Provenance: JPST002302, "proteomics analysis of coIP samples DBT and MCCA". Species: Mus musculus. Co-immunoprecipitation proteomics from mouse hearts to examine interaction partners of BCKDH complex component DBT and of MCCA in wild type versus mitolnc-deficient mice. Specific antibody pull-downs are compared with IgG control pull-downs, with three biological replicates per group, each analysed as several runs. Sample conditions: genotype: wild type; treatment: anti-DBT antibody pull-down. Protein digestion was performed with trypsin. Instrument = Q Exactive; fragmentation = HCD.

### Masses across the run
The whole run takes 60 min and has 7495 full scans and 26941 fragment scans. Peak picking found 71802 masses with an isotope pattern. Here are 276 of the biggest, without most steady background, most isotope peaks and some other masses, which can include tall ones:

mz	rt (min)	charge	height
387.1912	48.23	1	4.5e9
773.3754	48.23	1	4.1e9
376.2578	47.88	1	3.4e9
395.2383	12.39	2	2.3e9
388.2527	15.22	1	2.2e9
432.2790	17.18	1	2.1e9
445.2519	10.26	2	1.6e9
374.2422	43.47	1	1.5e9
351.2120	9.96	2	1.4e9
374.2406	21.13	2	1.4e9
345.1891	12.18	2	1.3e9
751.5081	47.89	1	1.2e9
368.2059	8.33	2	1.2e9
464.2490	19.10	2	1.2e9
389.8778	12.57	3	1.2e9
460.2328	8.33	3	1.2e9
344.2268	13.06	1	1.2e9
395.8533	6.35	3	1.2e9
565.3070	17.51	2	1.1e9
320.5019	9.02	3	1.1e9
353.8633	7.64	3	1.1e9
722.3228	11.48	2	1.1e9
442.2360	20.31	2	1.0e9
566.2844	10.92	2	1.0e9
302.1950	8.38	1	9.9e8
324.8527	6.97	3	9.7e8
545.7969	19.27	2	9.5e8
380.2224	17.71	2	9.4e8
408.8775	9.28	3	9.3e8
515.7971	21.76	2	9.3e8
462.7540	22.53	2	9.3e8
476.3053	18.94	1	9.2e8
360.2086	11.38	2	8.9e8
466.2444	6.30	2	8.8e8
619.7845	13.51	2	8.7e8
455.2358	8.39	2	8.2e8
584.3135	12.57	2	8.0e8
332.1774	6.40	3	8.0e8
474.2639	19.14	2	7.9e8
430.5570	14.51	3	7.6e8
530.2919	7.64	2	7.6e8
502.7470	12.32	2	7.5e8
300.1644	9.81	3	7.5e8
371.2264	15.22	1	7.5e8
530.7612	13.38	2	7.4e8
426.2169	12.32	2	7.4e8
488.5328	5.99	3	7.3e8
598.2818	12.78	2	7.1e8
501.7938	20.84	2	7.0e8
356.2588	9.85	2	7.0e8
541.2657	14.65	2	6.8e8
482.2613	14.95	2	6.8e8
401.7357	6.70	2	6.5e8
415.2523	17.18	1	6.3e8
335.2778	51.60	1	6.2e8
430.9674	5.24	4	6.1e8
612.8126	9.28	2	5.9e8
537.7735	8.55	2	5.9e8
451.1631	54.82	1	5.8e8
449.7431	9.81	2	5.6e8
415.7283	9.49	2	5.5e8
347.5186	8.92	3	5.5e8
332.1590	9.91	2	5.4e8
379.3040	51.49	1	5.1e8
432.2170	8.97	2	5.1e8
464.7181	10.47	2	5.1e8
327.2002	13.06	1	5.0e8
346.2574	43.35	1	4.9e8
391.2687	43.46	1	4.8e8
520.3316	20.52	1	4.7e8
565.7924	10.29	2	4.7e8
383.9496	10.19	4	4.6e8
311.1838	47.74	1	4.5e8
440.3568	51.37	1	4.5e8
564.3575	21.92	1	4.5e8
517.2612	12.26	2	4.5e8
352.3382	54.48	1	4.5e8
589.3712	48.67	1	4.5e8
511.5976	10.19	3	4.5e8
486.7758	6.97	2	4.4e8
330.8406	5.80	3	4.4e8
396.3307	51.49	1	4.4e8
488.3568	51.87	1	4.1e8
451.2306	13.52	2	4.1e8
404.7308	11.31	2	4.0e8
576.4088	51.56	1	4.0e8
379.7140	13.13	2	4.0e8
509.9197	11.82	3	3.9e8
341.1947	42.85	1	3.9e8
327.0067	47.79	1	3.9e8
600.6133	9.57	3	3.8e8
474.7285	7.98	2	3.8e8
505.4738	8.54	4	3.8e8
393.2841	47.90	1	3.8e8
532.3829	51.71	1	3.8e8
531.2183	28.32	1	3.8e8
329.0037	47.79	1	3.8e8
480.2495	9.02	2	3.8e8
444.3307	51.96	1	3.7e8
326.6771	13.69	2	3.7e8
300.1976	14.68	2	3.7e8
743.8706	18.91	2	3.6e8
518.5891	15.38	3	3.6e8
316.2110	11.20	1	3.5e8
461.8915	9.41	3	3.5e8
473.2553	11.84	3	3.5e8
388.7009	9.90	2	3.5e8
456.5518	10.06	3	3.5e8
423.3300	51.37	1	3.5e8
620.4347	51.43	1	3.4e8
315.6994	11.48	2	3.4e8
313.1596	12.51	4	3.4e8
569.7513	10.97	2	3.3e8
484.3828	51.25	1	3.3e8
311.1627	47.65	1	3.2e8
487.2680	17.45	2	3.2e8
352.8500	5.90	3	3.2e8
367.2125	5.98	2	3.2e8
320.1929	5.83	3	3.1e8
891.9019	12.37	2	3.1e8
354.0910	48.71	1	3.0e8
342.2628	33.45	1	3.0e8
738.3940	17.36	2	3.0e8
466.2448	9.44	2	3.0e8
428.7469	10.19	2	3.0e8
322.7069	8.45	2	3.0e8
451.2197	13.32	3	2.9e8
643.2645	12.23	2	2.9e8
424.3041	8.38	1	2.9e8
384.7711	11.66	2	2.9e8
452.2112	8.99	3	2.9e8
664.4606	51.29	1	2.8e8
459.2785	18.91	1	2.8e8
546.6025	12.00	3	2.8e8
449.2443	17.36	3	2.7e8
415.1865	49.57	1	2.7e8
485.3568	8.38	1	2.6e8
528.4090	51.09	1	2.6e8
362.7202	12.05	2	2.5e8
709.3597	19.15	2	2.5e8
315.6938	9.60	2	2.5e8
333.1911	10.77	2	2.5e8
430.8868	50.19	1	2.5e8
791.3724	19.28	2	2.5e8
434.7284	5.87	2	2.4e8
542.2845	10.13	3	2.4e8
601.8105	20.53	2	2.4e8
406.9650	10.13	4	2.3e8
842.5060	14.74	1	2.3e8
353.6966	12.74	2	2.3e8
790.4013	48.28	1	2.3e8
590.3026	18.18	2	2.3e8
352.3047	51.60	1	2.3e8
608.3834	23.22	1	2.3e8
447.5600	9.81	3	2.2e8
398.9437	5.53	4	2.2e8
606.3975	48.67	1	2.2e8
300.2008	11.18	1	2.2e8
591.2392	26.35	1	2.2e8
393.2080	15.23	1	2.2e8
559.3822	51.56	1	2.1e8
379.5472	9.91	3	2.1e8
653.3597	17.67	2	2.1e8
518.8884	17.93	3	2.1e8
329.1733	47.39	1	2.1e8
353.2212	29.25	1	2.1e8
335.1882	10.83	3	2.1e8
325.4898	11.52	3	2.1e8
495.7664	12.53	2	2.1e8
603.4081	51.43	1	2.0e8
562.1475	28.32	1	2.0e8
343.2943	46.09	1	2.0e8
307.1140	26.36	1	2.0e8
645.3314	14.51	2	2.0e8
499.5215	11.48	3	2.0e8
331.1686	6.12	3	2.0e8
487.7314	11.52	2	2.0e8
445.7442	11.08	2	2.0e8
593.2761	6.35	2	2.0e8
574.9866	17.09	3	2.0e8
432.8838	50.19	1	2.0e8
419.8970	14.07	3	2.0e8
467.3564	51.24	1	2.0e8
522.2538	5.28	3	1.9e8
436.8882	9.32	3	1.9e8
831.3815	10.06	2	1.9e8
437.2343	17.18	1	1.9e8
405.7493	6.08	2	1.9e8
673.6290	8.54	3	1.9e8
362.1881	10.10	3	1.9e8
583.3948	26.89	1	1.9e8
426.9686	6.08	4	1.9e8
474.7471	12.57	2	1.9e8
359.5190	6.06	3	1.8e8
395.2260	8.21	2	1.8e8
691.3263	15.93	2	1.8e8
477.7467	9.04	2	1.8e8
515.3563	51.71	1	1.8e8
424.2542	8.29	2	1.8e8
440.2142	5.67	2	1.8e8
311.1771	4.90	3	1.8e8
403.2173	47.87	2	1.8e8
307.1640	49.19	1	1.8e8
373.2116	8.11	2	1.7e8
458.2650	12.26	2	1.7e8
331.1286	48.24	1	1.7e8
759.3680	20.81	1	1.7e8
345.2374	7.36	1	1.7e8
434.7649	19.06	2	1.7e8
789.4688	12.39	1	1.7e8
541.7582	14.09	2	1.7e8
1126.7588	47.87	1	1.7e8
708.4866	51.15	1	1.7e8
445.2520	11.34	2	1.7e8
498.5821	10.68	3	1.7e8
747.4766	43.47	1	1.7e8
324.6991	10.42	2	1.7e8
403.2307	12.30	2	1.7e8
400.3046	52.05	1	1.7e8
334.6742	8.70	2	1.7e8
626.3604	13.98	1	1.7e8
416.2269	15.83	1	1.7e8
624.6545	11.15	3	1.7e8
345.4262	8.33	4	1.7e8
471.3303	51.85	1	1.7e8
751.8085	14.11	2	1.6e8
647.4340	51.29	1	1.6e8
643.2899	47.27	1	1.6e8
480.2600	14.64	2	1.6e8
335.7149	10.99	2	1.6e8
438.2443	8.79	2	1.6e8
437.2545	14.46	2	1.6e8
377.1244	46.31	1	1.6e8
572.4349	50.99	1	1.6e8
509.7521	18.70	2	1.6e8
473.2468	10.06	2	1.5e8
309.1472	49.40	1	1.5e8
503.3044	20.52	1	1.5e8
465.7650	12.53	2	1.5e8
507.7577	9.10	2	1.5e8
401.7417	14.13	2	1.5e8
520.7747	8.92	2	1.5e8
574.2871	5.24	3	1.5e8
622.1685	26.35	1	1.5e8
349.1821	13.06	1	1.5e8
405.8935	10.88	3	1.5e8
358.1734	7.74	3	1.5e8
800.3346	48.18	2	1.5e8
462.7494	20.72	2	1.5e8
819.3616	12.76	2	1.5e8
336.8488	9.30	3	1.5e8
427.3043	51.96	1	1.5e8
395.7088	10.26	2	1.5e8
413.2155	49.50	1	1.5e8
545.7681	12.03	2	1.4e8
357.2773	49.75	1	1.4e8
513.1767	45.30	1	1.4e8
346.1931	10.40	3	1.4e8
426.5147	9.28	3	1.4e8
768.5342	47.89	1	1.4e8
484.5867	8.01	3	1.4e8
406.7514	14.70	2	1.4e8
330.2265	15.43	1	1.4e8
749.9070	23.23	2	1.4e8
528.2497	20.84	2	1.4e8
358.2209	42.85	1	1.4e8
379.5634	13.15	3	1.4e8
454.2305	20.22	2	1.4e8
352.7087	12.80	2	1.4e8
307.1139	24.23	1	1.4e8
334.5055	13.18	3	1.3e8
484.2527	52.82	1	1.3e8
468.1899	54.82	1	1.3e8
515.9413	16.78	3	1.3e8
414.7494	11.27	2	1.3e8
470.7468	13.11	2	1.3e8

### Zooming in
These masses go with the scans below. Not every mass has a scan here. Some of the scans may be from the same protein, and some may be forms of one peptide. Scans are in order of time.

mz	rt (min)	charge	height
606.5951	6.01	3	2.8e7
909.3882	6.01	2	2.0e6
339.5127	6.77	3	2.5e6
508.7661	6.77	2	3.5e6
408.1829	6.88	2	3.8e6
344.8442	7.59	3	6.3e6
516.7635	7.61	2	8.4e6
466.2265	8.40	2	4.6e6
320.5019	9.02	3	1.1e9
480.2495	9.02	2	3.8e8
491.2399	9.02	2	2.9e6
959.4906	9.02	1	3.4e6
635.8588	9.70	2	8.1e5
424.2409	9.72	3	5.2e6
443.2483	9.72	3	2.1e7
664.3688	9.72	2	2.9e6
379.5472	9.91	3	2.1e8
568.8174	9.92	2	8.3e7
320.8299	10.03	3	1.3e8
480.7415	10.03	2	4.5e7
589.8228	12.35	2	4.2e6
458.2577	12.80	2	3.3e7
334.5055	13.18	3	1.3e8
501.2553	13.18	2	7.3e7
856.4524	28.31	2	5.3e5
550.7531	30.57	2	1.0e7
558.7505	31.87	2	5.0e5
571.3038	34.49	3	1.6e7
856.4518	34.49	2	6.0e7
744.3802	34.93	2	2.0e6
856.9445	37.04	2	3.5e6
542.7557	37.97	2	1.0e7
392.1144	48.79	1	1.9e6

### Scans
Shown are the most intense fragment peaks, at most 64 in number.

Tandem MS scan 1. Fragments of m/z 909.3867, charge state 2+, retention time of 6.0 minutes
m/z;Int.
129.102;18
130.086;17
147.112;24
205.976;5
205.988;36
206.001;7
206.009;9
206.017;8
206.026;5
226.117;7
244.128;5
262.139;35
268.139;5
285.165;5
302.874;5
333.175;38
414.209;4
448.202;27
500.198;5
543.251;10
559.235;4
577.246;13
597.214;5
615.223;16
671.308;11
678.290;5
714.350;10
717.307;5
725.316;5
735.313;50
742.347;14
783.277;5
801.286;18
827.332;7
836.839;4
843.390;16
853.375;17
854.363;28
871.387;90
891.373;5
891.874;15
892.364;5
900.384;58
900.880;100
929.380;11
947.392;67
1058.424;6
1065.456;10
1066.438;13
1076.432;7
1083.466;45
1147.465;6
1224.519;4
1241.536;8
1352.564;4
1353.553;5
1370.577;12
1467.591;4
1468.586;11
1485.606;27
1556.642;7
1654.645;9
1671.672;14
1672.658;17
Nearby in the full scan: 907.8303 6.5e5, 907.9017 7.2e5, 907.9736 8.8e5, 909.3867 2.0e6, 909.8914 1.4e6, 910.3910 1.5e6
Identified fragments: y_1 (147.11) | y_2 (262.14) | y_3 (333.18) | y_4 (448.20) | y_5 (577.25) | y_6 (678.29) | y_7 (735.31) | y_9 (947.39) | y_10 (1076.43) | y_11 (1147.47) | b_2 (285.17) | b_3 (414.21) | b_4 (543.25) | b_5 (671.31) | b_6 (742.35) | b_7 (871.39) | b_9 (1083.47) | b_11 (1241.54) | b_12 (1370.58) | b_13 (1485.61) | b_14 (1556.64) | b_15 (1671.67) | y_1-18 (129.10) | y_1-17 (130.09) | y_2-18 (244.13) | y_5-18 (559.24) | y_7-18 (717.31) | y_9-18 (929.38) | y_10-18 (1058.42) | b_2-17 (268.14) | b_6-17 (725.32) | b_7-18 (853.38) | b_7-17 (854.36) | b_9-18 (1065.46) | b_9-17 (1066.44) | b_11-17 (1224.52) | b_12-18 (1352.56) | b_12-17 (1353.55) | b_13-18 (1467.59) | b_13-17 (1468.59) | b_15-17 (1654.65) | b_15-18(2+) (827.33) | a_6 (714.35) | a_7 (843.39) | prec-18(2+) (900.38) | prec-17(2+) (900.88) | int PDGTE (500.20) | int PDGTED (615.22)
Putative peptide: QREEQAEPDGTEDADK (confident, 99%)
Protein: Myosin-6 (Myh6, Q02566)

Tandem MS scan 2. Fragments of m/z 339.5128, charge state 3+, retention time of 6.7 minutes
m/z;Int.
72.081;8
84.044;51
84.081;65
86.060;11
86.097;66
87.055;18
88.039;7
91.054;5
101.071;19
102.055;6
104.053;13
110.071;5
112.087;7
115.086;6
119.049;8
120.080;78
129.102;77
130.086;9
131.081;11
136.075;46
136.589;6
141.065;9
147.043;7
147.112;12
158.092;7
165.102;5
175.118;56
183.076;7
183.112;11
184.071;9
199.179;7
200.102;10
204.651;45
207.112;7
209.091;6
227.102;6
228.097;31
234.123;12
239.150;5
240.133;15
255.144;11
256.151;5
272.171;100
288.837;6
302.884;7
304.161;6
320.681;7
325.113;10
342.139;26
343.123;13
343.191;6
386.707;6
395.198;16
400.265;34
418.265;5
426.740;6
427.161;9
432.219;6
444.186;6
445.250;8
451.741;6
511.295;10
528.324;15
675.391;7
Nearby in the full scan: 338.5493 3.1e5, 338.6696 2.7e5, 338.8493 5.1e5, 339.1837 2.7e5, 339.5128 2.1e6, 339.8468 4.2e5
Identified fragments: y_1 (175.12) | y_2 (272.17) | y_2(2+) (136.59) | y_3 (400.27) | y_4 (528.32) | y_5 (675.39) | b_2 (228.10) | b_3 (342.14) | y_1-17 (158.09) | y_2-17 (255.14) | y_4-17 (511.30) | y_4-17(2+) (256.15) | y_6-17(2+) (386.71) | b_3-17 (325.11) | a_1 (86.06) | a_2 (200.10) | imm Q-17 (84.04) | imm K-17 (84.08) | imm N (87.06) | imm Q (101.07) | imm R-17 (112.09) | imm F (120.08)
Putative peptide: [Delta:H(2)C(2)]-SNNFQKPR (fairly confident, 85%)
Protein: Myosin-6 (Myh6, Q02566) (or a close relative)

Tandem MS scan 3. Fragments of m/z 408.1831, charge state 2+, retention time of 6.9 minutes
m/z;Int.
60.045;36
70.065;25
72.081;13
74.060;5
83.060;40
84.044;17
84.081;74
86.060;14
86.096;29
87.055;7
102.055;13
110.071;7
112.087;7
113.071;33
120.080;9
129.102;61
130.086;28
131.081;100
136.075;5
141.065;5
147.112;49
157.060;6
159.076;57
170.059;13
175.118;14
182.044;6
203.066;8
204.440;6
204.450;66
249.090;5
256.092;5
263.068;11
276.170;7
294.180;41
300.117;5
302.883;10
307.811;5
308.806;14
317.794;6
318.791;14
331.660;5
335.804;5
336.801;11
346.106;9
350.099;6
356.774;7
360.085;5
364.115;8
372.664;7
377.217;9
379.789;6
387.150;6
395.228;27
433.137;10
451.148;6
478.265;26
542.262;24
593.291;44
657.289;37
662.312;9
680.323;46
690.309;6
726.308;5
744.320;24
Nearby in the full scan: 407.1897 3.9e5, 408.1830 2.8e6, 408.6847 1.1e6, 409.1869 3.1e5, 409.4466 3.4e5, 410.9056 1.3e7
Identified fragments: y_1 (147.11) | y_2 (294.18) | y_3 (395.23) | y_4 (542.26) | y_5 (657.29) | y_6 (744.32) | y_6(2+) (372.66) | b_2 (159.08) | y_1-18 (129.10) | y_1-17 (130.09) | y_2-18 (276.17) | y_3-18 (377.22) | y_4-64 (478.27) | y_5-64 (593.29) | y_6-64 (680.32) | y_6-18 (726.31) | b_2-18 (141.07) | b_3-18 (256.09) | a_2 (131.08) | int DM[Oxidation]T-18 (346.11) | int SDM[Oxidation] (350.10) | int DM[Oxidation]T (364.12) | int SDM[Oxidation]T (451.15) | imm S (60.05) | imm T (74.06) | imm K-17 (84.08) | imm F (120.08)
Putative peptide: ASDM[Oxidation]TFK (confident, 99%)
Protein: Myosin-6 (Myh6, Q02566)

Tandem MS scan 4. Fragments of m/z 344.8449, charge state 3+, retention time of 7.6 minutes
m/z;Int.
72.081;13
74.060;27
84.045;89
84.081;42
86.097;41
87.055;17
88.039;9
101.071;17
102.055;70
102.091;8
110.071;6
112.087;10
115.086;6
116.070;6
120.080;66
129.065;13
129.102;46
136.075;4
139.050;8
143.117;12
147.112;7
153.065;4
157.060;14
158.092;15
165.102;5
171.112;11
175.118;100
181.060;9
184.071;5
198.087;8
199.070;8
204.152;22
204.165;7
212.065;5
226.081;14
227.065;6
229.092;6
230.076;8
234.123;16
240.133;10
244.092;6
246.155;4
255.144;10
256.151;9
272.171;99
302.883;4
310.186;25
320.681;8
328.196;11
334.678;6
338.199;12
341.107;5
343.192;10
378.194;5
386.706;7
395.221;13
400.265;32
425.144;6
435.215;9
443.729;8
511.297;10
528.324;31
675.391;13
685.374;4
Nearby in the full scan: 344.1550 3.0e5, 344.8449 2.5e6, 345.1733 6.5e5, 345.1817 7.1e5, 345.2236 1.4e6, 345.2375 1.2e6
Compared with scan 2, this peptide measures about 16.00 Da heavier. The peaks in common include scan 2's y_1, y_2, y_3, y_4 and y_5. Shifted by that mass: that scan's b_2 to 244.09.
Identified fragments: y_1 (175.12) | y_2 (272.17) | y_3 (400.27) | y_4 (528.32) | y_5 (675.39) | y_5(2+) (338.20) | y_6(2+) (395.22) | b_2 (244.09) | y_1-17 (158.09) | y_2-17 (255.14) | y_4-17 (511.30) | y_4-17(2+) (256.15) | y_6-17(2+) (386.71) | y_7-17(2+) (443.73) | b_2-18 (226.08) | b_2-17 (227.07) | b_3-17 (341.11) | a_1 (102.06) | int NN (229.09) | imm Q-17 (84.05) | imm K-17 (84.08) | imm N (87.06) | imm Q (101.07) | imm R-17 (112.09) | imm F (120.08)
Putative peptide: [Acetyl]-SNNFQKPR (fairly confident, 85%)
Protein: Myosin-6 (Myh6, Q02566) (or a close relative)

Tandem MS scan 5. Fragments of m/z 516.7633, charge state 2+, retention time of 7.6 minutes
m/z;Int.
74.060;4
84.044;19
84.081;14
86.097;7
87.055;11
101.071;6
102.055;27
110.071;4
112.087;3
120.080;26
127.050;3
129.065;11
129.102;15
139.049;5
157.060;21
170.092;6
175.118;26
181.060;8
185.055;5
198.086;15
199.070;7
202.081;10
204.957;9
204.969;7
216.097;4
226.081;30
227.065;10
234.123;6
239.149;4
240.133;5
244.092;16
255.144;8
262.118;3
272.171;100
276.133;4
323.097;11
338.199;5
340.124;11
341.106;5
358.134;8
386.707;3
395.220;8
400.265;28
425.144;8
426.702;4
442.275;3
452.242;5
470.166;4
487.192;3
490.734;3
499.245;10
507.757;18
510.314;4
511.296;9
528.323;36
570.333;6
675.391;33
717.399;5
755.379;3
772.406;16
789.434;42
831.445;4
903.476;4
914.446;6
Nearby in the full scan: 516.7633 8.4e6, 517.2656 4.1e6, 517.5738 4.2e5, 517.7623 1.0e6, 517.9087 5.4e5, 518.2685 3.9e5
Same neutral mass as scan 4, at another charge and at about the same time. The peaks in common include that scan's b_2, y_1, y_2, y_3, y_4, y_5, y_5(2+) and y_6(2+).
Identified fragments: y_1 (175.12) | y_2 (272.17) | y_3 (400.27) | y_4 (528.32) | y_5 (675.39) | y_5(2+) (338.20) | y_6 (789.43) | y_6(2+) (395.22) | y_7 (903.48) | y_7(2+) (452.24) | b_2 (244.09) | b_3 (358.13) | y_2-17 (255.14) | y_4-18 (510.31) | y_4-17 (511.30) | y_6-17 (772.41) | y_6-17(2+) (386.71) | b_2-18 (226.08) | b_2-17 (227.07) | b_3-18 (340.12) | b_3-17 (341.11) | b_4-18 (487.19) | a_1 (102.06) | a_2 (216.10) | prec-18(2+) (507.76) | int NF-28 (234.12) | int NF (262.12) | int FQ (276.13) | imm Q-17 (84.04) | imm K-17 (84.08) | imm N (87.06) | imm Q (101.07) | imm R-17 (112.09) | imm F (120.08)
Putative peptide: [Acetyl]-SNNFQKPR (fairly confident, 85%)
Protein: Myosin-6 (Myh6, Q02566) (or a close relative)

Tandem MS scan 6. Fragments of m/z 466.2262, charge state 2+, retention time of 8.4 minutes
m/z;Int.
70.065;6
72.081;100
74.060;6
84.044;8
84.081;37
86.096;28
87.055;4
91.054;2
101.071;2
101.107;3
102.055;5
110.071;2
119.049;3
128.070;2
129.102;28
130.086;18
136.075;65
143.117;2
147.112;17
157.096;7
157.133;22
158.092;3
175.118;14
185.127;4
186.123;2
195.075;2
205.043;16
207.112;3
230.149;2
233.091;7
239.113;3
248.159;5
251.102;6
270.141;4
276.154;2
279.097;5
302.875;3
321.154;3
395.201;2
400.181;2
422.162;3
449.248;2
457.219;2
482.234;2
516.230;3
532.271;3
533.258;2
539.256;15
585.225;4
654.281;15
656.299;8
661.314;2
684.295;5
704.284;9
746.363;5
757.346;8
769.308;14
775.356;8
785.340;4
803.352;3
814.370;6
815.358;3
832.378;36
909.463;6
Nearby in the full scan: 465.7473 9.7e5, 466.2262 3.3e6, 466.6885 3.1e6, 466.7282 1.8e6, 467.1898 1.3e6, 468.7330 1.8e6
Identified fragments: y_1 (147.11) | y_2 (248.16) | y_5 (661.31) | y_6 (775.36) | y_7 (832.38) | b_2 (157.10) | b_4 (422.16) | b_5 (585.23) | b_6 (684.30) | b_7 (785.34) | y_1-17 (130.09) | y_2-18 (230.15) | y_6-18 (757.35) | y_7-18 (814.37) | y_7-17 (815.36) | a_2 (129.10) | a_6 (656.30) | prec-18(2+) (457.22) | imm V (72.08) | imm T (74.06) | imm K-17 (84.08) | imm N (87.06) | imm K (101.11) | imm Y (136.08)
Putative peptide: VGNEYVTK, carrying a sodium ion in place of a proton (+21.982 Da) at an undetermined site (fairly confident, 90%)
Protein: Myosin-6 (Myh6, Q02566) (or a close relative)

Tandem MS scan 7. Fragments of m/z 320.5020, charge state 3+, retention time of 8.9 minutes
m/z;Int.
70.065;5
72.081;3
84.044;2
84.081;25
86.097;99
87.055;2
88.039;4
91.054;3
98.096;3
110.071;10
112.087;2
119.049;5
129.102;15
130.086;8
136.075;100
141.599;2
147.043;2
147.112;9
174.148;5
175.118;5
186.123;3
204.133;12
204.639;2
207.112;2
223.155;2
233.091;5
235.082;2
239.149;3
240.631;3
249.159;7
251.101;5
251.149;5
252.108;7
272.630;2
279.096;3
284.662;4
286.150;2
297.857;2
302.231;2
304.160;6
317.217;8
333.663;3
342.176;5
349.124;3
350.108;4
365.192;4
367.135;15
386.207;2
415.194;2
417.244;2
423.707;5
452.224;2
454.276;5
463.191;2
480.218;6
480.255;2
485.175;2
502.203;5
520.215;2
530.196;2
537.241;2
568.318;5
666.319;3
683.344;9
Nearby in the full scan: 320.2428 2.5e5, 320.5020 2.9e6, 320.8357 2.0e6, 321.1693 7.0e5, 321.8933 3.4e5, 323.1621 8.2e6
Identified fragments: y_1 (147.11) | y_2 (204.13) | y_3 (317.22) | y_4 (454.28) | y_5 (568.32) | y_5(2+) (284.66) | y_6 (683.34) | y_6(2+) (342.18) | y_7(2+) (423.71) | y_1-18 (129.10) | y_1-17 (130.09) | y_2-18 (186.12) | y_6-17 (666.32) | y_6-17(2+) (333.66) | y_7-17(2+) (415.19) | a_2 (249.16) | int HL-28 (223.16) | int YD-28 (251.10) | int HL (251.15) | int NH (252.11) | int YD (279.10) | int NHL (365.19) | int DNH (367.14) | int DNHL (480.22) | int YDNH (530.20) | imm K-17 (84.08) | imm L/I (86.10) | imm N (87.06) | imm D (88.04) | imm H (110.07) | imm Y (136.08)
Putative peptide: LYDNHLGK (confident, 99%)
Protein: Myosin-6 (Myh6, Q02566) (or a close relative)

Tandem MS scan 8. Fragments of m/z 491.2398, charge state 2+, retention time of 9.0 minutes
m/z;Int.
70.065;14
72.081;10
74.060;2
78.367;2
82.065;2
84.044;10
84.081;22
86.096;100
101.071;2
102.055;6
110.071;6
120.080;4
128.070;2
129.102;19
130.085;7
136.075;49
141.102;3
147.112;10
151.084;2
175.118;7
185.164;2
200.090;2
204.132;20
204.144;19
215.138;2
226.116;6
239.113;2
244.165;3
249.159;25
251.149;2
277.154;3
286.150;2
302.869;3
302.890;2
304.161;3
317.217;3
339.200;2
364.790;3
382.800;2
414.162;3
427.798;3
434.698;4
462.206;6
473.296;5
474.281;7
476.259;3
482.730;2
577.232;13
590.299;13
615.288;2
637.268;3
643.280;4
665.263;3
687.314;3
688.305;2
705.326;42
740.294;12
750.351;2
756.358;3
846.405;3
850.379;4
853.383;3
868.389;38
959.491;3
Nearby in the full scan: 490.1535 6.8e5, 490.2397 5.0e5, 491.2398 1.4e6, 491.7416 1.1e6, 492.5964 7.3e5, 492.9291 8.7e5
Identified fragments: nothing assigned
Putative peptide: unassigned

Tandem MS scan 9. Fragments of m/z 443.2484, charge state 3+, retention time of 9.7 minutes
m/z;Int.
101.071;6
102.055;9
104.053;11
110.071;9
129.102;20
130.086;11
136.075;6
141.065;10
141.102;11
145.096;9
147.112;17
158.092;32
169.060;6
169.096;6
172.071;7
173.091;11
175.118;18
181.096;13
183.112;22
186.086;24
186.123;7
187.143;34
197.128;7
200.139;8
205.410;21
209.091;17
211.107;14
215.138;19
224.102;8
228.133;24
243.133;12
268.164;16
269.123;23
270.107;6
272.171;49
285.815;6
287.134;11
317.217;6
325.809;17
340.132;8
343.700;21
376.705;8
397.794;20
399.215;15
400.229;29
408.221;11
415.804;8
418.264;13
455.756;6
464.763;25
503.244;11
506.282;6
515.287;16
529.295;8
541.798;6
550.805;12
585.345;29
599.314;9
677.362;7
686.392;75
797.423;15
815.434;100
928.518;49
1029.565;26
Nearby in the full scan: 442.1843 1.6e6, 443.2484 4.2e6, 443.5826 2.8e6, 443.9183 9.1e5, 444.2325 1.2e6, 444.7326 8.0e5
Identified fragments: y_1 (175.12) | y_2 (272.17) | y_3 (400.23) | y_4 (585.35) | y_5 (686.39) | y_5(2+) (343.70) | y_6 (815.43) | y_6(2+) (408.22) | y_8 (1029.57) | y_8(2+) (515.29) | y_9(2+) (550.81) | b_2 (228.13) | y_1-17 (158.09) | y_6-18 (797.42) | y_6-18(2+) (399.22) | y_8-18(2+) (506.28) | y_9-18(2+) (541.80) | y_10-17(2+) (599.31) | b_2-17 (211.11) | b_8-18(2+) (455.76) | a_2 (200.14) | int AT-28 (145.10) | int AT (173.09) | int NA (186.09) | int TL-28 (187.14) | int TL-18 (197.13) | int TL (215.14) | int LE (243.13) | int NAT-18 (269.12) | int NAT (287.13) | int LETK[Carbamidomethyl] (529.30) | imm Q (101.07) | imm E (102.06)
Putative peptide: INATLETK[Carbamidomethyl]QPR (fairly confident, 90%)
Protein: Myosin-6 (Myh6, Q02566) (or a close relative)

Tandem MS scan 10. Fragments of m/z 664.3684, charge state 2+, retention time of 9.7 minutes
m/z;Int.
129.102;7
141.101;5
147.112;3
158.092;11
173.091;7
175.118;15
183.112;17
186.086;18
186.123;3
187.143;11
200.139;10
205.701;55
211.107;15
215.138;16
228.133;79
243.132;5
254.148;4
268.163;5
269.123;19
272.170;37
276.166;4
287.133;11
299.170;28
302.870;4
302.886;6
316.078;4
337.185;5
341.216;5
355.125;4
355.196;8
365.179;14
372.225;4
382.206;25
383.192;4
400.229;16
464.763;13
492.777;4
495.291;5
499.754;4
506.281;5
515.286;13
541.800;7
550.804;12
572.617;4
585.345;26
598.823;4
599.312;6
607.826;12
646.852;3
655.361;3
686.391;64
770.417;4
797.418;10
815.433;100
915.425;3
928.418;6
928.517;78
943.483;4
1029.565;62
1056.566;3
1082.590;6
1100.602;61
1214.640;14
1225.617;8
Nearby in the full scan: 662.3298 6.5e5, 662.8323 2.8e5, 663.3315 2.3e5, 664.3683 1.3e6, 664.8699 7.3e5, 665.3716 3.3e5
Same neutral mass as scan 9, at another charge and at about the same time. The peaks in common include scan 9's y_2, y_3, y_4, y_5, y_6, y_8, y_8(2+) and y_9(2+).
Identified fragments: y_1 (175.12) | y_2 (272.17) | y_3 (400.23) | y_4 (585.35) | y_5 (686.39) | y_6 (815.43) | y_8 (1029.57) | y_8(2+) (515.29) | y_9 (1100.60) | y_9(2+) (550.80) | y_10 (1214.64) | y_10(2+) (607.83) | b_2 (228.13) | b_3 (299.17) | b_9 (1056.57) | y_1-17 (158.09) | y_6-18 (797.42) | y_8-18(2+) (506.28) | y_9-18 (1082.59) | y_9-18(2+) (541.80) | y_10-18(2+) (598.82) | y_10-17(2+) (599.31) | b_2-17 (211.11) | b_4-18 (382.21) | b_4-17 (383.19) | b_5-18 (495.29) | a_2 (200.14) | prec-18(2+) (655.36) | int AT (173.09) | int NA (186.09) | int TL-28 (187.14) | int TL (215.14) | int LE (243.13) | int NAT-18 (269.12) | int NAT (287.13)
Putative peptide: INATLETK[Carbamidomethyl]QPR (fairly confident, 90%)
Protein: Myosin-6 (Myh6, Q02566) (or a close relative)

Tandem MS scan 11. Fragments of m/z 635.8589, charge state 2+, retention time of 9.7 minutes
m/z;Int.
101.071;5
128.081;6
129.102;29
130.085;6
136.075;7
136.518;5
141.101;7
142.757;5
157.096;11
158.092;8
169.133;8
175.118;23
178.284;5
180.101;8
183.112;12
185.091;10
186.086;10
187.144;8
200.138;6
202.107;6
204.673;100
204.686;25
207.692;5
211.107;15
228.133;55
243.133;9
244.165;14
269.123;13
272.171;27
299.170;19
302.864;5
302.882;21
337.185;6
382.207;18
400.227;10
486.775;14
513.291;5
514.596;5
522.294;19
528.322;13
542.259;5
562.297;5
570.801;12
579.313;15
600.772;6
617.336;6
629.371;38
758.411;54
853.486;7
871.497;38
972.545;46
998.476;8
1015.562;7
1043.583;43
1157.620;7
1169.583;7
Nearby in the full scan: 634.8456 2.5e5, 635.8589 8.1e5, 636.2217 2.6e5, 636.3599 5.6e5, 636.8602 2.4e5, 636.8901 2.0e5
Compared with scan 10, the neutral mass is about 57.02 Da lighter. The peaks in common include scan 10's b_2, b_3, y_1 and y_2. Shifted by that mass, divided by the ion's charge: scan 10's y_4 to 528.32, y_5 to 629.37, y_6 to 758.41, y_8 to 972.55, y_8(2+) to 486.78.
Identified fragments: y_1 (175.12) | y_2 (272.17) | y_4 (528.32) | y_5 (629.37) | y_6 (758.41) | y_8 (972.55) | y_8(2+) (486.78) | y_9 (1043.58) | y_9(2+) (522.29) | y_10 (1157.62) | y_10(2+) (579.31) | b_2 (228.13) | b_3 (299.17) | y_1-17 (158.09) | y_9-18(2+) (513.29) | y_10-17(2+) (570.80) | b_2-17 (211.11) | b_4-18 (382.21) | a_2 (200.14) | int NA (186.09) | int LE (243.13) | imm Q (101.07)
Putative peptide: INATLETKQPR (confident, 99%)
Protein: Myosin-6 (Myh6, Q02566) (or a close relative)

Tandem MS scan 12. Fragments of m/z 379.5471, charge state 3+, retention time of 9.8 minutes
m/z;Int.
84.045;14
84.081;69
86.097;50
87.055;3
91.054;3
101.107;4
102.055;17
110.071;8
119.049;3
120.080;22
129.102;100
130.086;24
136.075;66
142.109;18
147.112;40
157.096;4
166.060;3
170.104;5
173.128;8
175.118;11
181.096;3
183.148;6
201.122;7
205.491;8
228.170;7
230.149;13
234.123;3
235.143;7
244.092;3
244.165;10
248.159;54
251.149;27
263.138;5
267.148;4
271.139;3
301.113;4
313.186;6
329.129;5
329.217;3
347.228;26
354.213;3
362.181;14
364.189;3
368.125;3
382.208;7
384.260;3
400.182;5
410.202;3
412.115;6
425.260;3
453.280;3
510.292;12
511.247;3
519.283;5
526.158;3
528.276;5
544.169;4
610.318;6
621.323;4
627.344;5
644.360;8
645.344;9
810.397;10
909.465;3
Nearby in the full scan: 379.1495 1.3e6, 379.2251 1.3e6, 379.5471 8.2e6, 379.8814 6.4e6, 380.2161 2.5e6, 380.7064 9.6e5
Against scan 6, this peptide measures about 205.18 Da heavier. The peaks in common include scan 6's y_1 and y_2. Shifted by that mass: that scan's b_4 to 627.34 (b_6 here).
Identified fragments: y_1 (147.11) | y_2 (248.16) | y_3 (347.23) | y_4 (510.29) | y_7 (810.40) | y_8 (909.47) | y_9(2+) (519.28) | b_2 (228.17) | b_4 (384.26) | b_6 (627.34) | y_1-18 (129.10) | y_1-17 (130.09) | y_2-18 (230.15) | y_3-18 (329.22) | y_5-18 (621.32) | b_6-17 (610.32) | int VGN (271.14) | int GNE (301.11) | int VGNE (400.18) | imm E-18 (84.05) | imm K-17 (84.08) | imm N (87.06) | imm K (101.11) | imm E (102.06) | imm Y (136.08)
Putative peptide: VKVGNEYVTK (confident, 99%)
Protein: Myosin-6 (Myh6, Q02566) (or a close relative)

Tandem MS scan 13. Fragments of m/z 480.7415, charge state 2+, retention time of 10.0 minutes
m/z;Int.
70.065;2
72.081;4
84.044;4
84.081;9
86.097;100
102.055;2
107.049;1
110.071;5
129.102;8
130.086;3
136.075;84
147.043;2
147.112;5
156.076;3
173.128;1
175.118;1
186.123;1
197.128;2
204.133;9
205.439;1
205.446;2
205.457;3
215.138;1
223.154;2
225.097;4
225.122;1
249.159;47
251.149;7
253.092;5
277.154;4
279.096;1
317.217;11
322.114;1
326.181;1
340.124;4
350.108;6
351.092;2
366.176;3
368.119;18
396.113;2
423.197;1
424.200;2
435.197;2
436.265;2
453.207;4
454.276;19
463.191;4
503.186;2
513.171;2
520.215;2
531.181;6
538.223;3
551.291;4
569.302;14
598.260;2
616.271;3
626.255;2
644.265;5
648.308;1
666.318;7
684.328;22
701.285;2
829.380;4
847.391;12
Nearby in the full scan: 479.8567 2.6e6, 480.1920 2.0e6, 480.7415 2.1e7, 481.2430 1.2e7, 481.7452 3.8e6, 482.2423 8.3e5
Against scan 7, this peptide measures about 0.98 Da heavier. Recurring here: scan 7's y_1, y_2, y_3 and y_4. Shifted by that mass, divided by the ion's charge: that scan's y_5 to 569.30, y_6 to 684.33, y_7(2+) to 424.20.
Identified fragments: y_1 (147.11) | y_2 (204.13) | y_3 (317.22) | y_4 (454.28) | y_5 (569.30) | y_6 (684.33) | y_7 (847.39) | y_7(2+) (424.20) | b_2 (277.15) | b_5 (644.27) | y_1-18 (129.10) | y_1-17 (130.09) | y_2-18 (186.12) | y_4-18 (436.27) | y_6-18 (666.32) | y_7-18 (829.38) | b_5-18 (626.26) | a_2 (249.16) | a_5 (616.27) | int HL-28 (223.15) | int N[Deamidated]H-28 (225.10) | int HL (251.15) | int N[Deamidated]H (253.09) | int YD (279.10) | int N[Deamidated]HL (366.18) | int DN[Deamidated]H (368.12) | int N[Deamidated]HLG (423.20) | int YDN[Deamidated]H (531.18) | imm K-17 (84.08) | imm L/I (86.10) | imm H (110.07) | imm Y (136.08)
Putative peptide: LYDN[Deamidated]HLGK (confident, 99%)
Protein: Myosin-6 (Myh6, Q02566) (or a close relative)

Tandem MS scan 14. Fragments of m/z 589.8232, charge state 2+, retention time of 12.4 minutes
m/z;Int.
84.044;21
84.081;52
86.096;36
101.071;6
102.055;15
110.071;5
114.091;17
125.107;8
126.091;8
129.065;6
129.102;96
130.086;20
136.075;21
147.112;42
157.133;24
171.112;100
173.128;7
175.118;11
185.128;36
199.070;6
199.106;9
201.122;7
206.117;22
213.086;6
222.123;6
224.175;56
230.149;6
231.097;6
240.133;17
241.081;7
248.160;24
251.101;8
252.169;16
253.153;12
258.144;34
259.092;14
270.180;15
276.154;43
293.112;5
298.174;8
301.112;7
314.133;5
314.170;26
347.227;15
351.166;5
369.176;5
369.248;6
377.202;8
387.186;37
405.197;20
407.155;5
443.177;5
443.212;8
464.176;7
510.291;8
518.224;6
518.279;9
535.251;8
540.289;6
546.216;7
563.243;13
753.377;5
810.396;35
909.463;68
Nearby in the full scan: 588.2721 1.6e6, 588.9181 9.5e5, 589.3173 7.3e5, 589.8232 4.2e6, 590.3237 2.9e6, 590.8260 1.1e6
Against scan 12, this peptide measures about 42.01 Da heavier. The peaks in common include that scan's y_1, y_2, y_3, y_4, y_7 and y_8. Moved by the same mass: that scan's b_2 to 270.18.
Identified fragments: y_1 (147.11) | y_2 (248.16) | y_3 (347.23) | y_4 (510.29) | y_6 (753.38) | y_7 (810.40) | y_8 (909.46) | b_2 (270.18) | b_3 (369.25) | y_1-18 (129.10) | y_1-17 (130.09) | y_2-18 (230.15) | b_2-18 (252.17) | b_2-17 (253.15) | a_1 (114.09) | int GNE (301.11) | int NEY (407.16) | int GNEY (464.18) | imm E-18 (84.04) | imm K-17 (84.08) | imm E (102.06) | imm Y (136.08)
Putative peptide: [Acetyl]-VKVGNEYVTK (leaning, 75%); else VK[Acetyl]VGNEYVTK (doubtful, 10%)
The doubt is over which residue is modified.
Protein: Myosin-6 (Myh6, Q02566) (or a close relative)

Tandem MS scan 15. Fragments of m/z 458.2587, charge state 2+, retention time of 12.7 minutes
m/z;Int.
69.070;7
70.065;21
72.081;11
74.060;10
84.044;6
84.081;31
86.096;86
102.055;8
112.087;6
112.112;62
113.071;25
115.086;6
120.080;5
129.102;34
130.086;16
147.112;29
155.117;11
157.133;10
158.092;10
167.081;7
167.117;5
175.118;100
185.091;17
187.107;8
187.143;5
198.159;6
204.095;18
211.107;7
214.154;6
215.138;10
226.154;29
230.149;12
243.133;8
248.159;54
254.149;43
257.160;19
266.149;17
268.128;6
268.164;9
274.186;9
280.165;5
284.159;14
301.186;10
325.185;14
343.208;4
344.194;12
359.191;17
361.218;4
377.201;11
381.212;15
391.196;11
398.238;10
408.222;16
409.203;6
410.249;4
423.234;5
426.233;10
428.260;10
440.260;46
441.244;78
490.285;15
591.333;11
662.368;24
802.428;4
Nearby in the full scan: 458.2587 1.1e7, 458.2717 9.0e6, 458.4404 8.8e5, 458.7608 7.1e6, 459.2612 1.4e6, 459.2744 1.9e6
Identified fragments: y_1 (147.11) | y_2 (248.16) | y_3 (377.20) | y_4 (490.29) | y_5 (591.33) | y_6 (662.37) | b_2 (254.15) | b_3 (325.19) | b_4 (426.23) | y_1-18 (129.10) | y_1-17 (130.09) | y_2-18 (230.15) | y_3-18 (359.19) | b_4-18 (408.22) | b_4-17 (409.20) | a_1 (112.11) | a_2 (226.15) | a_4 (398.24) | imm T (74.06) | imm E-18 (84.04) | imm K-17 (84.08) | imm L/I (86.10) | imm E (102.06)
Putative peptide: [Delta:H(2)C(2)]-INATLETK (fairly confident, 85%)
Protein: Myosin-6 (Myh6, Q02566) (or a close relative)

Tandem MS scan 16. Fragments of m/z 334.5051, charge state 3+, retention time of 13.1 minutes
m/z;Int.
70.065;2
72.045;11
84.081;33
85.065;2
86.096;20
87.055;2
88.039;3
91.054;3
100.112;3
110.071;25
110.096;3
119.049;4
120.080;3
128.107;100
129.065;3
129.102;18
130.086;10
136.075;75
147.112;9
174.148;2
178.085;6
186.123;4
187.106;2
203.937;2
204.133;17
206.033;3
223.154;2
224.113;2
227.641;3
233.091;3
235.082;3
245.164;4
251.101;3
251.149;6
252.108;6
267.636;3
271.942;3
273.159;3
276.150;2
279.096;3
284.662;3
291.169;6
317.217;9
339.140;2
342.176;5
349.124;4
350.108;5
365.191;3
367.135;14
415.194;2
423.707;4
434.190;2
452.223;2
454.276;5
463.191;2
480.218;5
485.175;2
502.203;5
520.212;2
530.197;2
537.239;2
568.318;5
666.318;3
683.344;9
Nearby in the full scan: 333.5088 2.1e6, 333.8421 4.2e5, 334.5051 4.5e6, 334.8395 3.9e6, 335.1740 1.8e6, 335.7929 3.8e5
Relative to scan 7, this peptide measures about 42.01 Da heavier. Recurring here: scan 7's y_2, y_3, y_4, y_5, y_5(2+), y_6, y_6(2+) and y_7(2+).
Identified fragments: y_1 (147.11) | y_2 (204.13) | y_3 (317.22) | y_4 (454.28) | y_4(2+) (227.64) | y_5 (568.32) | y_5(2+) (284.66) | y_6 (683.34) | y_6(2+) (342.18) | y_7(2+) (423.71) | b_3 (434.19) | y_1-18 (129.10) | y_1-17 (130.09) | y_2-18 (186.12) | y_2-17 (187.11) | y_5-17(2+) (276.15) | y_6-17 (666.32) | y_7-17(2+) (415.19) | a_1 (128.11) | a_2 (291.17) | int HL-28 (223.15) | int NH-28 (224.11) | int YD-28 (251.10) | int HL (251.15) | int NH (252.11) | int YD (279.10) | int NHL (365.19) | int DNH (367.14) | int DNHL (480.22) | int YDNH (530.20) | imm K-17 (84.08) | imm L/I (86.10) | imm N (87.06) | imm D (88.04) | imm H (110.07) | imm Y (136.08)
Putative peptide: [Acetyl]-LYDNHLGK (fairly confident, 90%)
Protein: Myosin-6 (Myh6, Q02566) (or a close relative)

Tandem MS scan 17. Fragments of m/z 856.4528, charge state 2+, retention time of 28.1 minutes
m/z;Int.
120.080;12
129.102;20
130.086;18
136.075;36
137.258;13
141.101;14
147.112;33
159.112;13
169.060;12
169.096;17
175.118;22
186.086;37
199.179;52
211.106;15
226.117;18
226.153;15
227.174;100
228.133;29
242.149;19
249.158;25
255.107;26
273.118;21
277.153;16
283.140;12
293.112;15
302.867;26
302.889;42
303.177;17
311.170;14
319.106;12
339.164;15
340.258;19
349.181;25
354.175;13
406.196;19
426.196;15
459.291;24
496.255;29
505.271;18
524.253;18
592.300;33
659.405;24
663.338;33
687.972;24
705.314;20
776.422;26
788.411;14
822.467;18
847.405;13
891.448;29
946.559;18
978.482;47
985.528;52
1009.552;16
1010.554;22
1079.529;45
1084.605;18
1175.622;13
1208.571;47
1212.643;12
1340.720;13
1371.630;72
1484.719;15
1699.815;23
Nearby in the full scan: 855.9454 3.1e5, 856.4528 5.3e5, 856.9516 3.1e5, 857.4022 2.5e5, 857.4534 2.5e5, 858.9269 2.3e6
Identified fragments: y_1 (147.11) | y_5 (459.29) | y_7 (659.41) | y_8 (822.47) | y_9 (985.53) | y_10 (1084.61) | y_11 (1212.64) | y_12 (1340.72) | b_2 (186.09) | b_3 (273.12) | y_1-18 (129.10) | y_1-17 (130.09) | b_2-17 (169.06) | b_3-18 (255.11) | b_4-18 (354.18) | int IGA (242.15) | imm Y (136.08)
Putative peptide: GQSVQQVYYSIGALAK (confident, 99%)
Protein: Myosin-6 (Myh6, Q02566)

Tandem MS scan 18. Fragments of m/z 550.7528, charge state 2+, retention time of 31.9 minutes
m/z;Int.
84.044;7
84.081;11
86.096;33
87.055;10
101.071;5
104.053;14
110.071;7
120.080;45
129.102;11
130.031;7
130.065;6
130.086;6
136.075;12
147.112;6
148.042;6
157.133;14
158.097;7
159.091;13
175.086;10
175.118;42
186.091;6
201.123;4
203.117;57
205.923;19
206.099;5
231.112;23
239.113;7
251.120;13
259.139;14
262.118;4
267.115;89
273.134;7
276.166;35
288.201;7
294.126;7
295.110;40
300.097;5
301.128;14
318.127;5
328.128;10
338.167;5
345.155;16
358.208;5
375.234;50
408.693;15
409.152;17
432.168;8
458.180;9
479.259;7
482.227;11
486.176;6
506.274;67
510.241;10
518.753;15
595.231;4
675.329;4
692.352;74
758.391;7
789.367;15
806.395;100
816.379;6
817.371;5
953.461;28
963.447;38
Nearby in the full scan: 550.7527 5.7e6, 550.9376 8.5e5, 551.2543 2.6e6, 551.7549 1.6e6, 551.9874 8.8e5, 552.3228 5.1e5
Identified fragments: y_1 (175.12) | y_2 (276.17) | y_3 (375.23) | y_4 (506.27) | y_5 (692.35) | y_6 (806.40) | y_7 (953.46) | b_2 (295.11) | b_3 (409.15) | b_4 (595.23) | y_2-17 (259.14) | y_3-17 (358.21) | y_5-17 (675.33) | y_5-17(2+) (338.17) | y_6-17 (789.37) | b_2-64 (231.11) | b_3-64 (345.16) | a_2 (267.12) | prec-64(2+) (518.75) | int VT (201.12) | int FN (262.12) | int NW-28 (273.13) | int NW (301.13) | int WM (318.13) | int NWM (432.17) | imm N (87.06) | imm M (104.05) | imm F (120.08) | imm W (159.09)
Putative peptide: M[Oxidation]FNWMVTR (confident, 99%)
Protein: Myosin-6 (Myh6, Q02566) (or a close relative)

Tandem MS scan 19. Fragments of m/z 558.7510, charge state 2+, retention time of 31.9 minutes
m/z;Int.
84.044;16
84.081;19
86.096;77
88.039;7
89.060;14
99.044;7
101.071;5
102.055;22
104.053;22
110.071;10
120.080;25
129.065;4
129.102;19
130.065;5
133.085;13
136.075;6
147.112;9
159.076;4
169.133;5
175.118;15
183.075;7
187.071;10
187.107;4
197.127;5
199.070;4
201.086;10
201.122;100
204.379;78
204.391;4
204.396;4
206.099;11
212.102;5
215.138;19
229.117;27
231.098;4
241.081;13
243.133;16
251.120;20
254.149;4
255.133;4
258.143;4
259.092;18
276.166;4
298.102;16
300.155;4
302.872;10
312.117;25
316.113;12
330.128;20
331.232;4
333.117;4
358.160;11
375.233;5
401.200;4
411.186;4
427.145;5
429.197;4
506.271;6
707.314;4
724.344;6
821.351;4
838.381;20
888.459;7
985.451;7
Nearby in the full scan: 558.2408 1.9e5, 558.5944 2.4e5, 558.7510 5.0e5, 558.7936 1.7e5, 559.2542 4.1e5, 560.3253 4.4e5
Relative to scan 18, the neutral mass is about 16.00 Da heavier. The peaks in common include scan 18's y_1, y_2, y_3 and y_4.
Identified fragments: y_1 (175.12) | y_2 (276.17) | y_3 (375.23) | y_4 (506.27) | y_5 (724.34) | y_6 (838.38) | y_7 (985.45) | y_5-17 (707.31) | y_6-17 (821.35) | y_6-17(2+) (411.19) | a_2 (251.12) | imm M (104.05) | imm F (120.08)
Putative peptide: MFNW[Dioxidation]MVTR (leaning, 70%)
Protein: Myosin-6 (Myh6, Q02566) (or a close relative), if the peptide is right

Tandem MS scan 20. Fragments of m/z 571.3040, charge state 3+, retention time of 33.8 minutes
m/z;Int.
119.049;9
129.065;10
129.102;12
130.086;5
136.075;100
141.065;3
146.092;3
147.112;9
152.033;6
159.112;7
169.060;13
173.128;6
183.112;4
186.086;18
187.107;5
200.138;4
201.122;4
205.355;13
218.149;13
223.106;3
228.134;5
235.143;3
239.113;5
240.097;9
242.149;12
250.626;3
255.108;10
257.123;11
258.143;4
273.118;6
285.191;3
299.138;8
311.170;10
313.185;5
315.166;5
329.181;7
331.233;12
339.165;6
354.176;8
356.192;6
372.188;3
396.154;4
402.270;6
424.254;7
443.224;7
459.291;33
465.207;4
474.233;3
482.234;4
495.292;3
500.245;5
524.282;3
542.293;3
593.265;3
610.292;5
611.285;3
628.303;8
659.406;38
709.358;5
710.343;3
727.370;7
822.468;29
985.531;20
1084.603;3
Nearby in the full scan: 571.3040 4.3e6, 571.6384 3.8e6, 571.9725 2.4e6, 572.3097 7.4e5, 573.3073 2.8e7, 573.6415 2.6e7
The same neutral mass as scan 17, at another charge, but 6 min later. The peaks in common include scan 17's b_2, b_3, y_1, y_5, y_7, y_8, y_9 and y_10.
Identified fragments: y_1 (147.11) | y_2 (218.15) | y_3 (331.23) | y_4 (402.27) | y_5 (459.29) | y_7 (659.41) | y_8 (822.47) | y_9 (985.53) | y_10 (1084.60) | b_2 (186.09) | b_3 (273.12) | b_4 (372.19) | b_5 (500.25) | b_6 (628.30) | b_7 (727.37) | y_1-18 (129.10) | y_1-17 (130.09) | y_2-18 (200.14) | y_2-17 (201.12) | b_2-17 (169.06) | b_3-18 (255.11) | b_4-18 (354.18) | b_5-18 (482.23) | b_6-18 (610.29) | b_7-18 (709.36) | b_7-17 (710.34) | int GA (129.07) | int SV-28 (159.11) | int SV (187.11) | int VQ (228.13) | int IGA (242.15) | int QQ (257.12) | int SIG (258.14) | int GALA (313.19) | int QSV (315.17) | int SIGA (329.18) | int VQQ (356.19) | int QSVQ (443.22) | imm Y (136.08)
Putative peptide: GQSVQQVYYSIGALAK (confident, 99%)
Protein: Myosin-6 (Myh6, Q02566)

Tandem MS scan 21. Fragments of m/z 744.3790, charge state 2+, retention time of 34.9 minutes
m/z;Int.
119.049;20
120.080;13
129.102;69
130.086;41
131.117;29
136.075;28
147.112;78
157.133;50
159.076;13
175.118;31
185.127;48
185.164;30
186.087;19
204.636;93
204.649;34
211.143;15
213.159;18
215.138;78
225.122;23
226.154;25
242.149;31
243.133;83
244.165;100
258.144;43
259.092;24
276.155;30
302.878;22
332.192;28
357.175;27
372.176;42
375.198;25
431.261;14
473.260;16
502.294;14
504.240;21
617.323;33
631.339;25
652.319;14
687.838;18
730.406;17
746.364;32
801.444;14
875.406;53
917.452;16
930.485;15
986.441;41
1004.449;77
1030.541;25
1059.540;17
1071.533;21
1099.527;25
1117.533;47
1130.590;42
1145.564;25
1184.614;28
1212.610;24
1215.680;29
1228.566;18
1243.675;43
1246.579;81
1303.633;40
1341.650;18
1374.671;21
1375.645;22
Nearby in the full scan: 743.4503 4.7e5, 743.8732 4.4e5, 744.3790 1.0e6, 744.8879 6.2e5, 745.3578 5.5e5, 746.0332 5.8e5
Identified fragments: y_1 (147.11) | y_2 (276.16) | y_7 (917.45) | y_8 (1030.54) | y_9 (1145.56) | y_11 (1303.63) | y_11(2+) (652.32) | y_12 (1374.67) | y_12(2+) (687.84) | b_2 (185.13) | b_9 (986.44) | b_10 (1099.53) | b_11 (1212.61) | b_12 (1341.65) | y_1-18 (129.10) | y_1-17 (130.09) | y_2-18 (258.14) | a_2 (157.13) | a_3 (244.17) | a_10 (1071.53) | a_11 (1184.61) | imm Y (136.08)
Putative peptide: LASADIETYLLEK with a sodium ion in place of a proton (+21.982 Da); the site is not settled (fairly confident, 90%)
Protein: Myosin-6 (Myh6, Q02566) (or a close relative)

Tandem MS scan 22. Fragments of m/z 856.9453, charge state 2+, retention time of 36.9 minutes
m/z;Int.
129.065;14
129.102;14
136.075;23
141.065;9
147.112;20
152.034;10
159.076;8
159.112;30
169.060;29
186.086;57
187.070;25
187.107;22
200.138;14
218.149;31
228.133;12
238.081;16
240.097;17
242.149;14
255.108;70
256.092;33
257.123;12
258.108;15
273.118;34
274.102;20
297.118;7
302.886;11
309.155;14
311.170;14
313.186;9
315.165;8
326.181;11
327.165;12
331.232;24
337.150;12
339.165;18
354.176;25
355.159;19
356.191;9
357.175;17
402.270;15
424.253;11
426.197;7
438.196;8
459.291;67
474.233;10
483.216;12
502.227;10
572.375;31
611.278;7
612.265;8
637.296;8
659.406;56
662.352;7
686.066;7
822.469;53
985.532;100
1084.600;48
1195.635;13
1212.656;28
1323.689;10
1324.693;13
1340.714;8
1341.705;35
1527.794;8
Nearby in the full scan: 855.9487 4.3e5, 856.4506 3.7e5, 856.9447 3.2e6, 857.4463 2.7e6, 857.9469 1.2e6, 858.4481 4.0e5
Relative to scan 17, this peptide measures about 0.98 Da heavier. Shared peaks include that scan's b_3, y_1, y_5, y_7, y_8, y_9, y_10 and y_11. Moved by the same mass: scan 17's y_12 to 1341.71.
Identified fragments: y_1 (147.11) | y_2 (218.15) | y_3 (331.23) | y_4 (402.27) | y_5 (459.29) | y_6 (572.38) | y_7 (659.41) | y_8 (822.47) | y_9 (985.53) | y_10 (1084.60) | y_11 (1212.66) | y_12 (1341.71) | y_14 (1527.79) | b_2 (186.09) | b_3 (273.12) | y_1-18 (129.10) | y_2-18 (200.14) | y_11-17 (1195.64) | y_12-18 (1323.69) | y_12-18(2+) (662.35) | b_2-17 (169.06) | b_3-18 (255.11) | b_3-17 (256.09) | b_4-18 (354.18) | b_4-17 (355.16) | b_5-18 (483.22) | b_6-18 (611.28) | b_6-17 (612.27) | int GA (129.07) | int SV-28 (159.11) | int SV (187.11) | int QV (228.13) | int IGA (242.15) | int Q[Deamidated]Q (258.11) | int GALA (313.19) | int QSV (315.17) | int VQ[Deamidated]Q (357.18) | int VYY (426.20) | imm Y (136.08) | y_12-18 M+1 (1324.69)
Putative peptide: GQSVQ[Deamidated]QVYYSIGALAK (confident, 98%)
Protein: Myosin-6 (Myh6, Q02566)

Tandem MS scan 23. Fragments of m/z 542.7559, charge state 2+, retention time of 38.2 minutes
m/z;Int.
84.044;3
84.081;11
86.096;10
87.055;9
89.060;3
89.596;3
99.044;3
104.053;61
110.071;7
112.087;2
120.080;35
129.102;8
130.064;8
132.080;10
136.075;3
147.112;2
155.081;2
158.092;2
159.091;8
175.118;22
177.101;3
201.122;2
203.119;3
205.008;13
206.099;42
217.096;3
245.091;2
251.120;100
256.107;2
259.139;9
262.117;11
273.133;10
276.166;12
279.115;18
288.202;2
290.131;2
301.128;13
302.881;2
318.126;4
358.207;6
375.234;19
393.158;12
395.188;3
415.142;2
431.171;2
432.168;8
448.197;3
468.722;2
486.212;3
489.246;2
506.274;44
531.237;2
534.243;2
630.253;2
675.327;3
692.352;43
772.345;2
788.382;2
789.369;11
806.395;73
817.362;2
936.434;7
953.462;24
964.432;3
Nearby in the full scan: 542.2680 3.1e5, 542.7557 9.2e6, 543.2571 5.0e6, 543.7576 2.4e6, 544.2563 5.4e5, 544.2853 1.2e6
Relative to scan 18, this peptide measures about 15.99 Da lighter. The peaks in common include that scan's y_1, y_2, y_3, y_4, y_5, y_6 and y_7. Moved by the same mass: that scan's b_2 to 279.12, b_3 to 393.16.
Identified fragments: y_1 (175.12) | y_2 (276.17) | y_3 (375.23) | y_4 (506.27) | y_5 (692.35) | y_6 (806.40) | y_7 (953.46) | b_2 (279.12) | b_3 (393.16) | y_1-17 (158.09) | y_2-17 (259.14) | y_3-17 (358.21) | y_4-17 (489.25) | y_5-17 (675.33) | y_6-18 (788.38) | y_6-17 (789.37) | y_6-17(2+) (395.19) | y_7-17 (936.43) | y_7-17(2+) (468.72) | a_2 (251.12) | prec-17(2+) (534.24) | int VT (201.12) | int FN (262.12) | int NW-28 (273.13) | int WM-28 (290.13) | int NW (301.13) | int WM (318.13) | int NWM (432.17) | int FNW (448.20) | int NWMV (531.24) | imm N (87.06) | imm M (104.05) | imm R-17 (112.09) | imm F (120.08) | imm W (159.09)
Putative peptide: MFNWMVTR (confident, 99%)
Protein: Myosin-6 (Myh6, Q02566) (or a close relative)

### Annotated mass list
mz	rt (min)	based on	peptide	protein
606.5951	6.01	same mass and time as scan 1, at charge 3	QREEQAEPDGTEDADK	Myh6
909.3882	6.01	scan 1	QREEQAEPDGTEDADK	Myh6
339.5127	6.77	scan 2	[Delta:H(2)C(2)]-SNNFQKPR	Myh6 (or a close relative)
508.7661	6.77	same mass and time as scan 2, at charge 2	[Delta:H(2)C(2)]-SNNFQKPR	Myh6 (or a close relative)
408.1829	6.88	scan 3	ASDM[Oxidation]TFK	Myh6
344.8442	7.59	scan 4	[Acetyl]-SNNFQKPR	Myh6 (or a close relative)
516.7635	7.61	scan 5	[Acetyl]-SNNFQKPR	Myh6 (or a close relative)
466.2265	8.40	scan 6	VGNEYVTK + a sodium ion in place of a proton (+21.982 Da) (site open)	Myh6 (or a close relative)
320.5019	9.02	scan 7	LYDNHLGK	Myh6 (or a close relative)
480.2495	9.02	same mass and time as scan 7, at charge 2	LYDNHLGK	Myh6 (or a close relative)
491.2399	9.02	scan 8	not assigned	-
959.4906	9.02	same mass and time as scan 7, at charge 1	LYDNHLGK	Myh6 (or a close relative)
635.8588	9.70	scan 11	INATLETKQPR	Myh6 (or a close relative)
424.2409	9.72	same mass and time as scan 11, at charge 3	INATLETKQPR	Myh6 (or a close relative)
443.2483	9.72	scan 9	INATLETK[Carbamidomethyl]QPR	Myh6 (or a close relative)
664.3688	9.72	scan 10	INATLETK[Carbamidomethyl]QPR	Myh6 (or a close relative)
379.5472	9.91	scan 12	VKVGNEYVTK	Myh6 (or a close relative)
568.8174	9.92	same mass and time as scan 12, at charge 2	VKVGNEYVTK	Myh6 (or a close relative)
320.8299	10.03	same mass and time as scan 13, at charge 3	LYDN[Deamidated]HLGK	Myh6 (or a close relative)
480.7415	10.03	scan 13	LYDN[Deamidated]HLGK	Myh6 (or a close relative)
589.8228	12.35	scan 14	[Acetyl]-VKVGNEYVTK (site uncertain)	Myh6 (or a close relative)
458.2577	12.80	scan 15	[Delta:H(2)C(2)]-INATLETK	Myh6 (or a close relative)
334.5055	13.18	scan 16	[Acetyl]-LYDNHLGK	Myh6 (or a close relative)
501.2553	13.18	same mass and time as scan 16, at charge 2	[Acetyl]-LYDNHLGK	Myh6 (or a close relative)
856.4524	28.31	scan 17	GQSVQQVYYSIGALAK	Myh6
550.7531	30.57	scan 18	M[Oxidation]FNWMVTR	Myh6 (or a close relative)
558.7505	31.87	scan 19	MFNW[Dioxidation]MVTR (uncertain)	Myh6 (or a close relative), if the peptide is right
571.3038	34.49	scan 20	GQSVQQVYYSIGALAK	Myh6
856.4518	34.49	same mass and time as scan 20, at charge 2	GQSVQQVYYSIGALAK	Myh6
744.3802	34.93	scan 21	LASADIETYLLEK with a sodium ion in place of a proton (+21.982 Da) (unlocalised)	Myh6 (or a close relative)
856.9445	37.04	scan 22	GQSVQ[Deamidated]QVYYSIGALAK	Myh6
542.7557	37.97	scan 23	MFNWMVTR	Myh6 (or a close relative)
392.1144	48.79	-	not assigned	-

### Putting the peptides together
- Scans 1, 2, 3, 4, 5, 6, 7, 9, 10, 11, 12, 13, 14, 15, 16, 17, 18, 20, 21, 22 and 23: 11 peptides of Myosin-6 (Myh6, Q02566). These scans cover residues 259-271, 369-384, 405-430, 436-454, 544-550 and 553-568 of its 1938 residues. 8 of the peptides could also come from a close relative. Scan 19 may belong here too.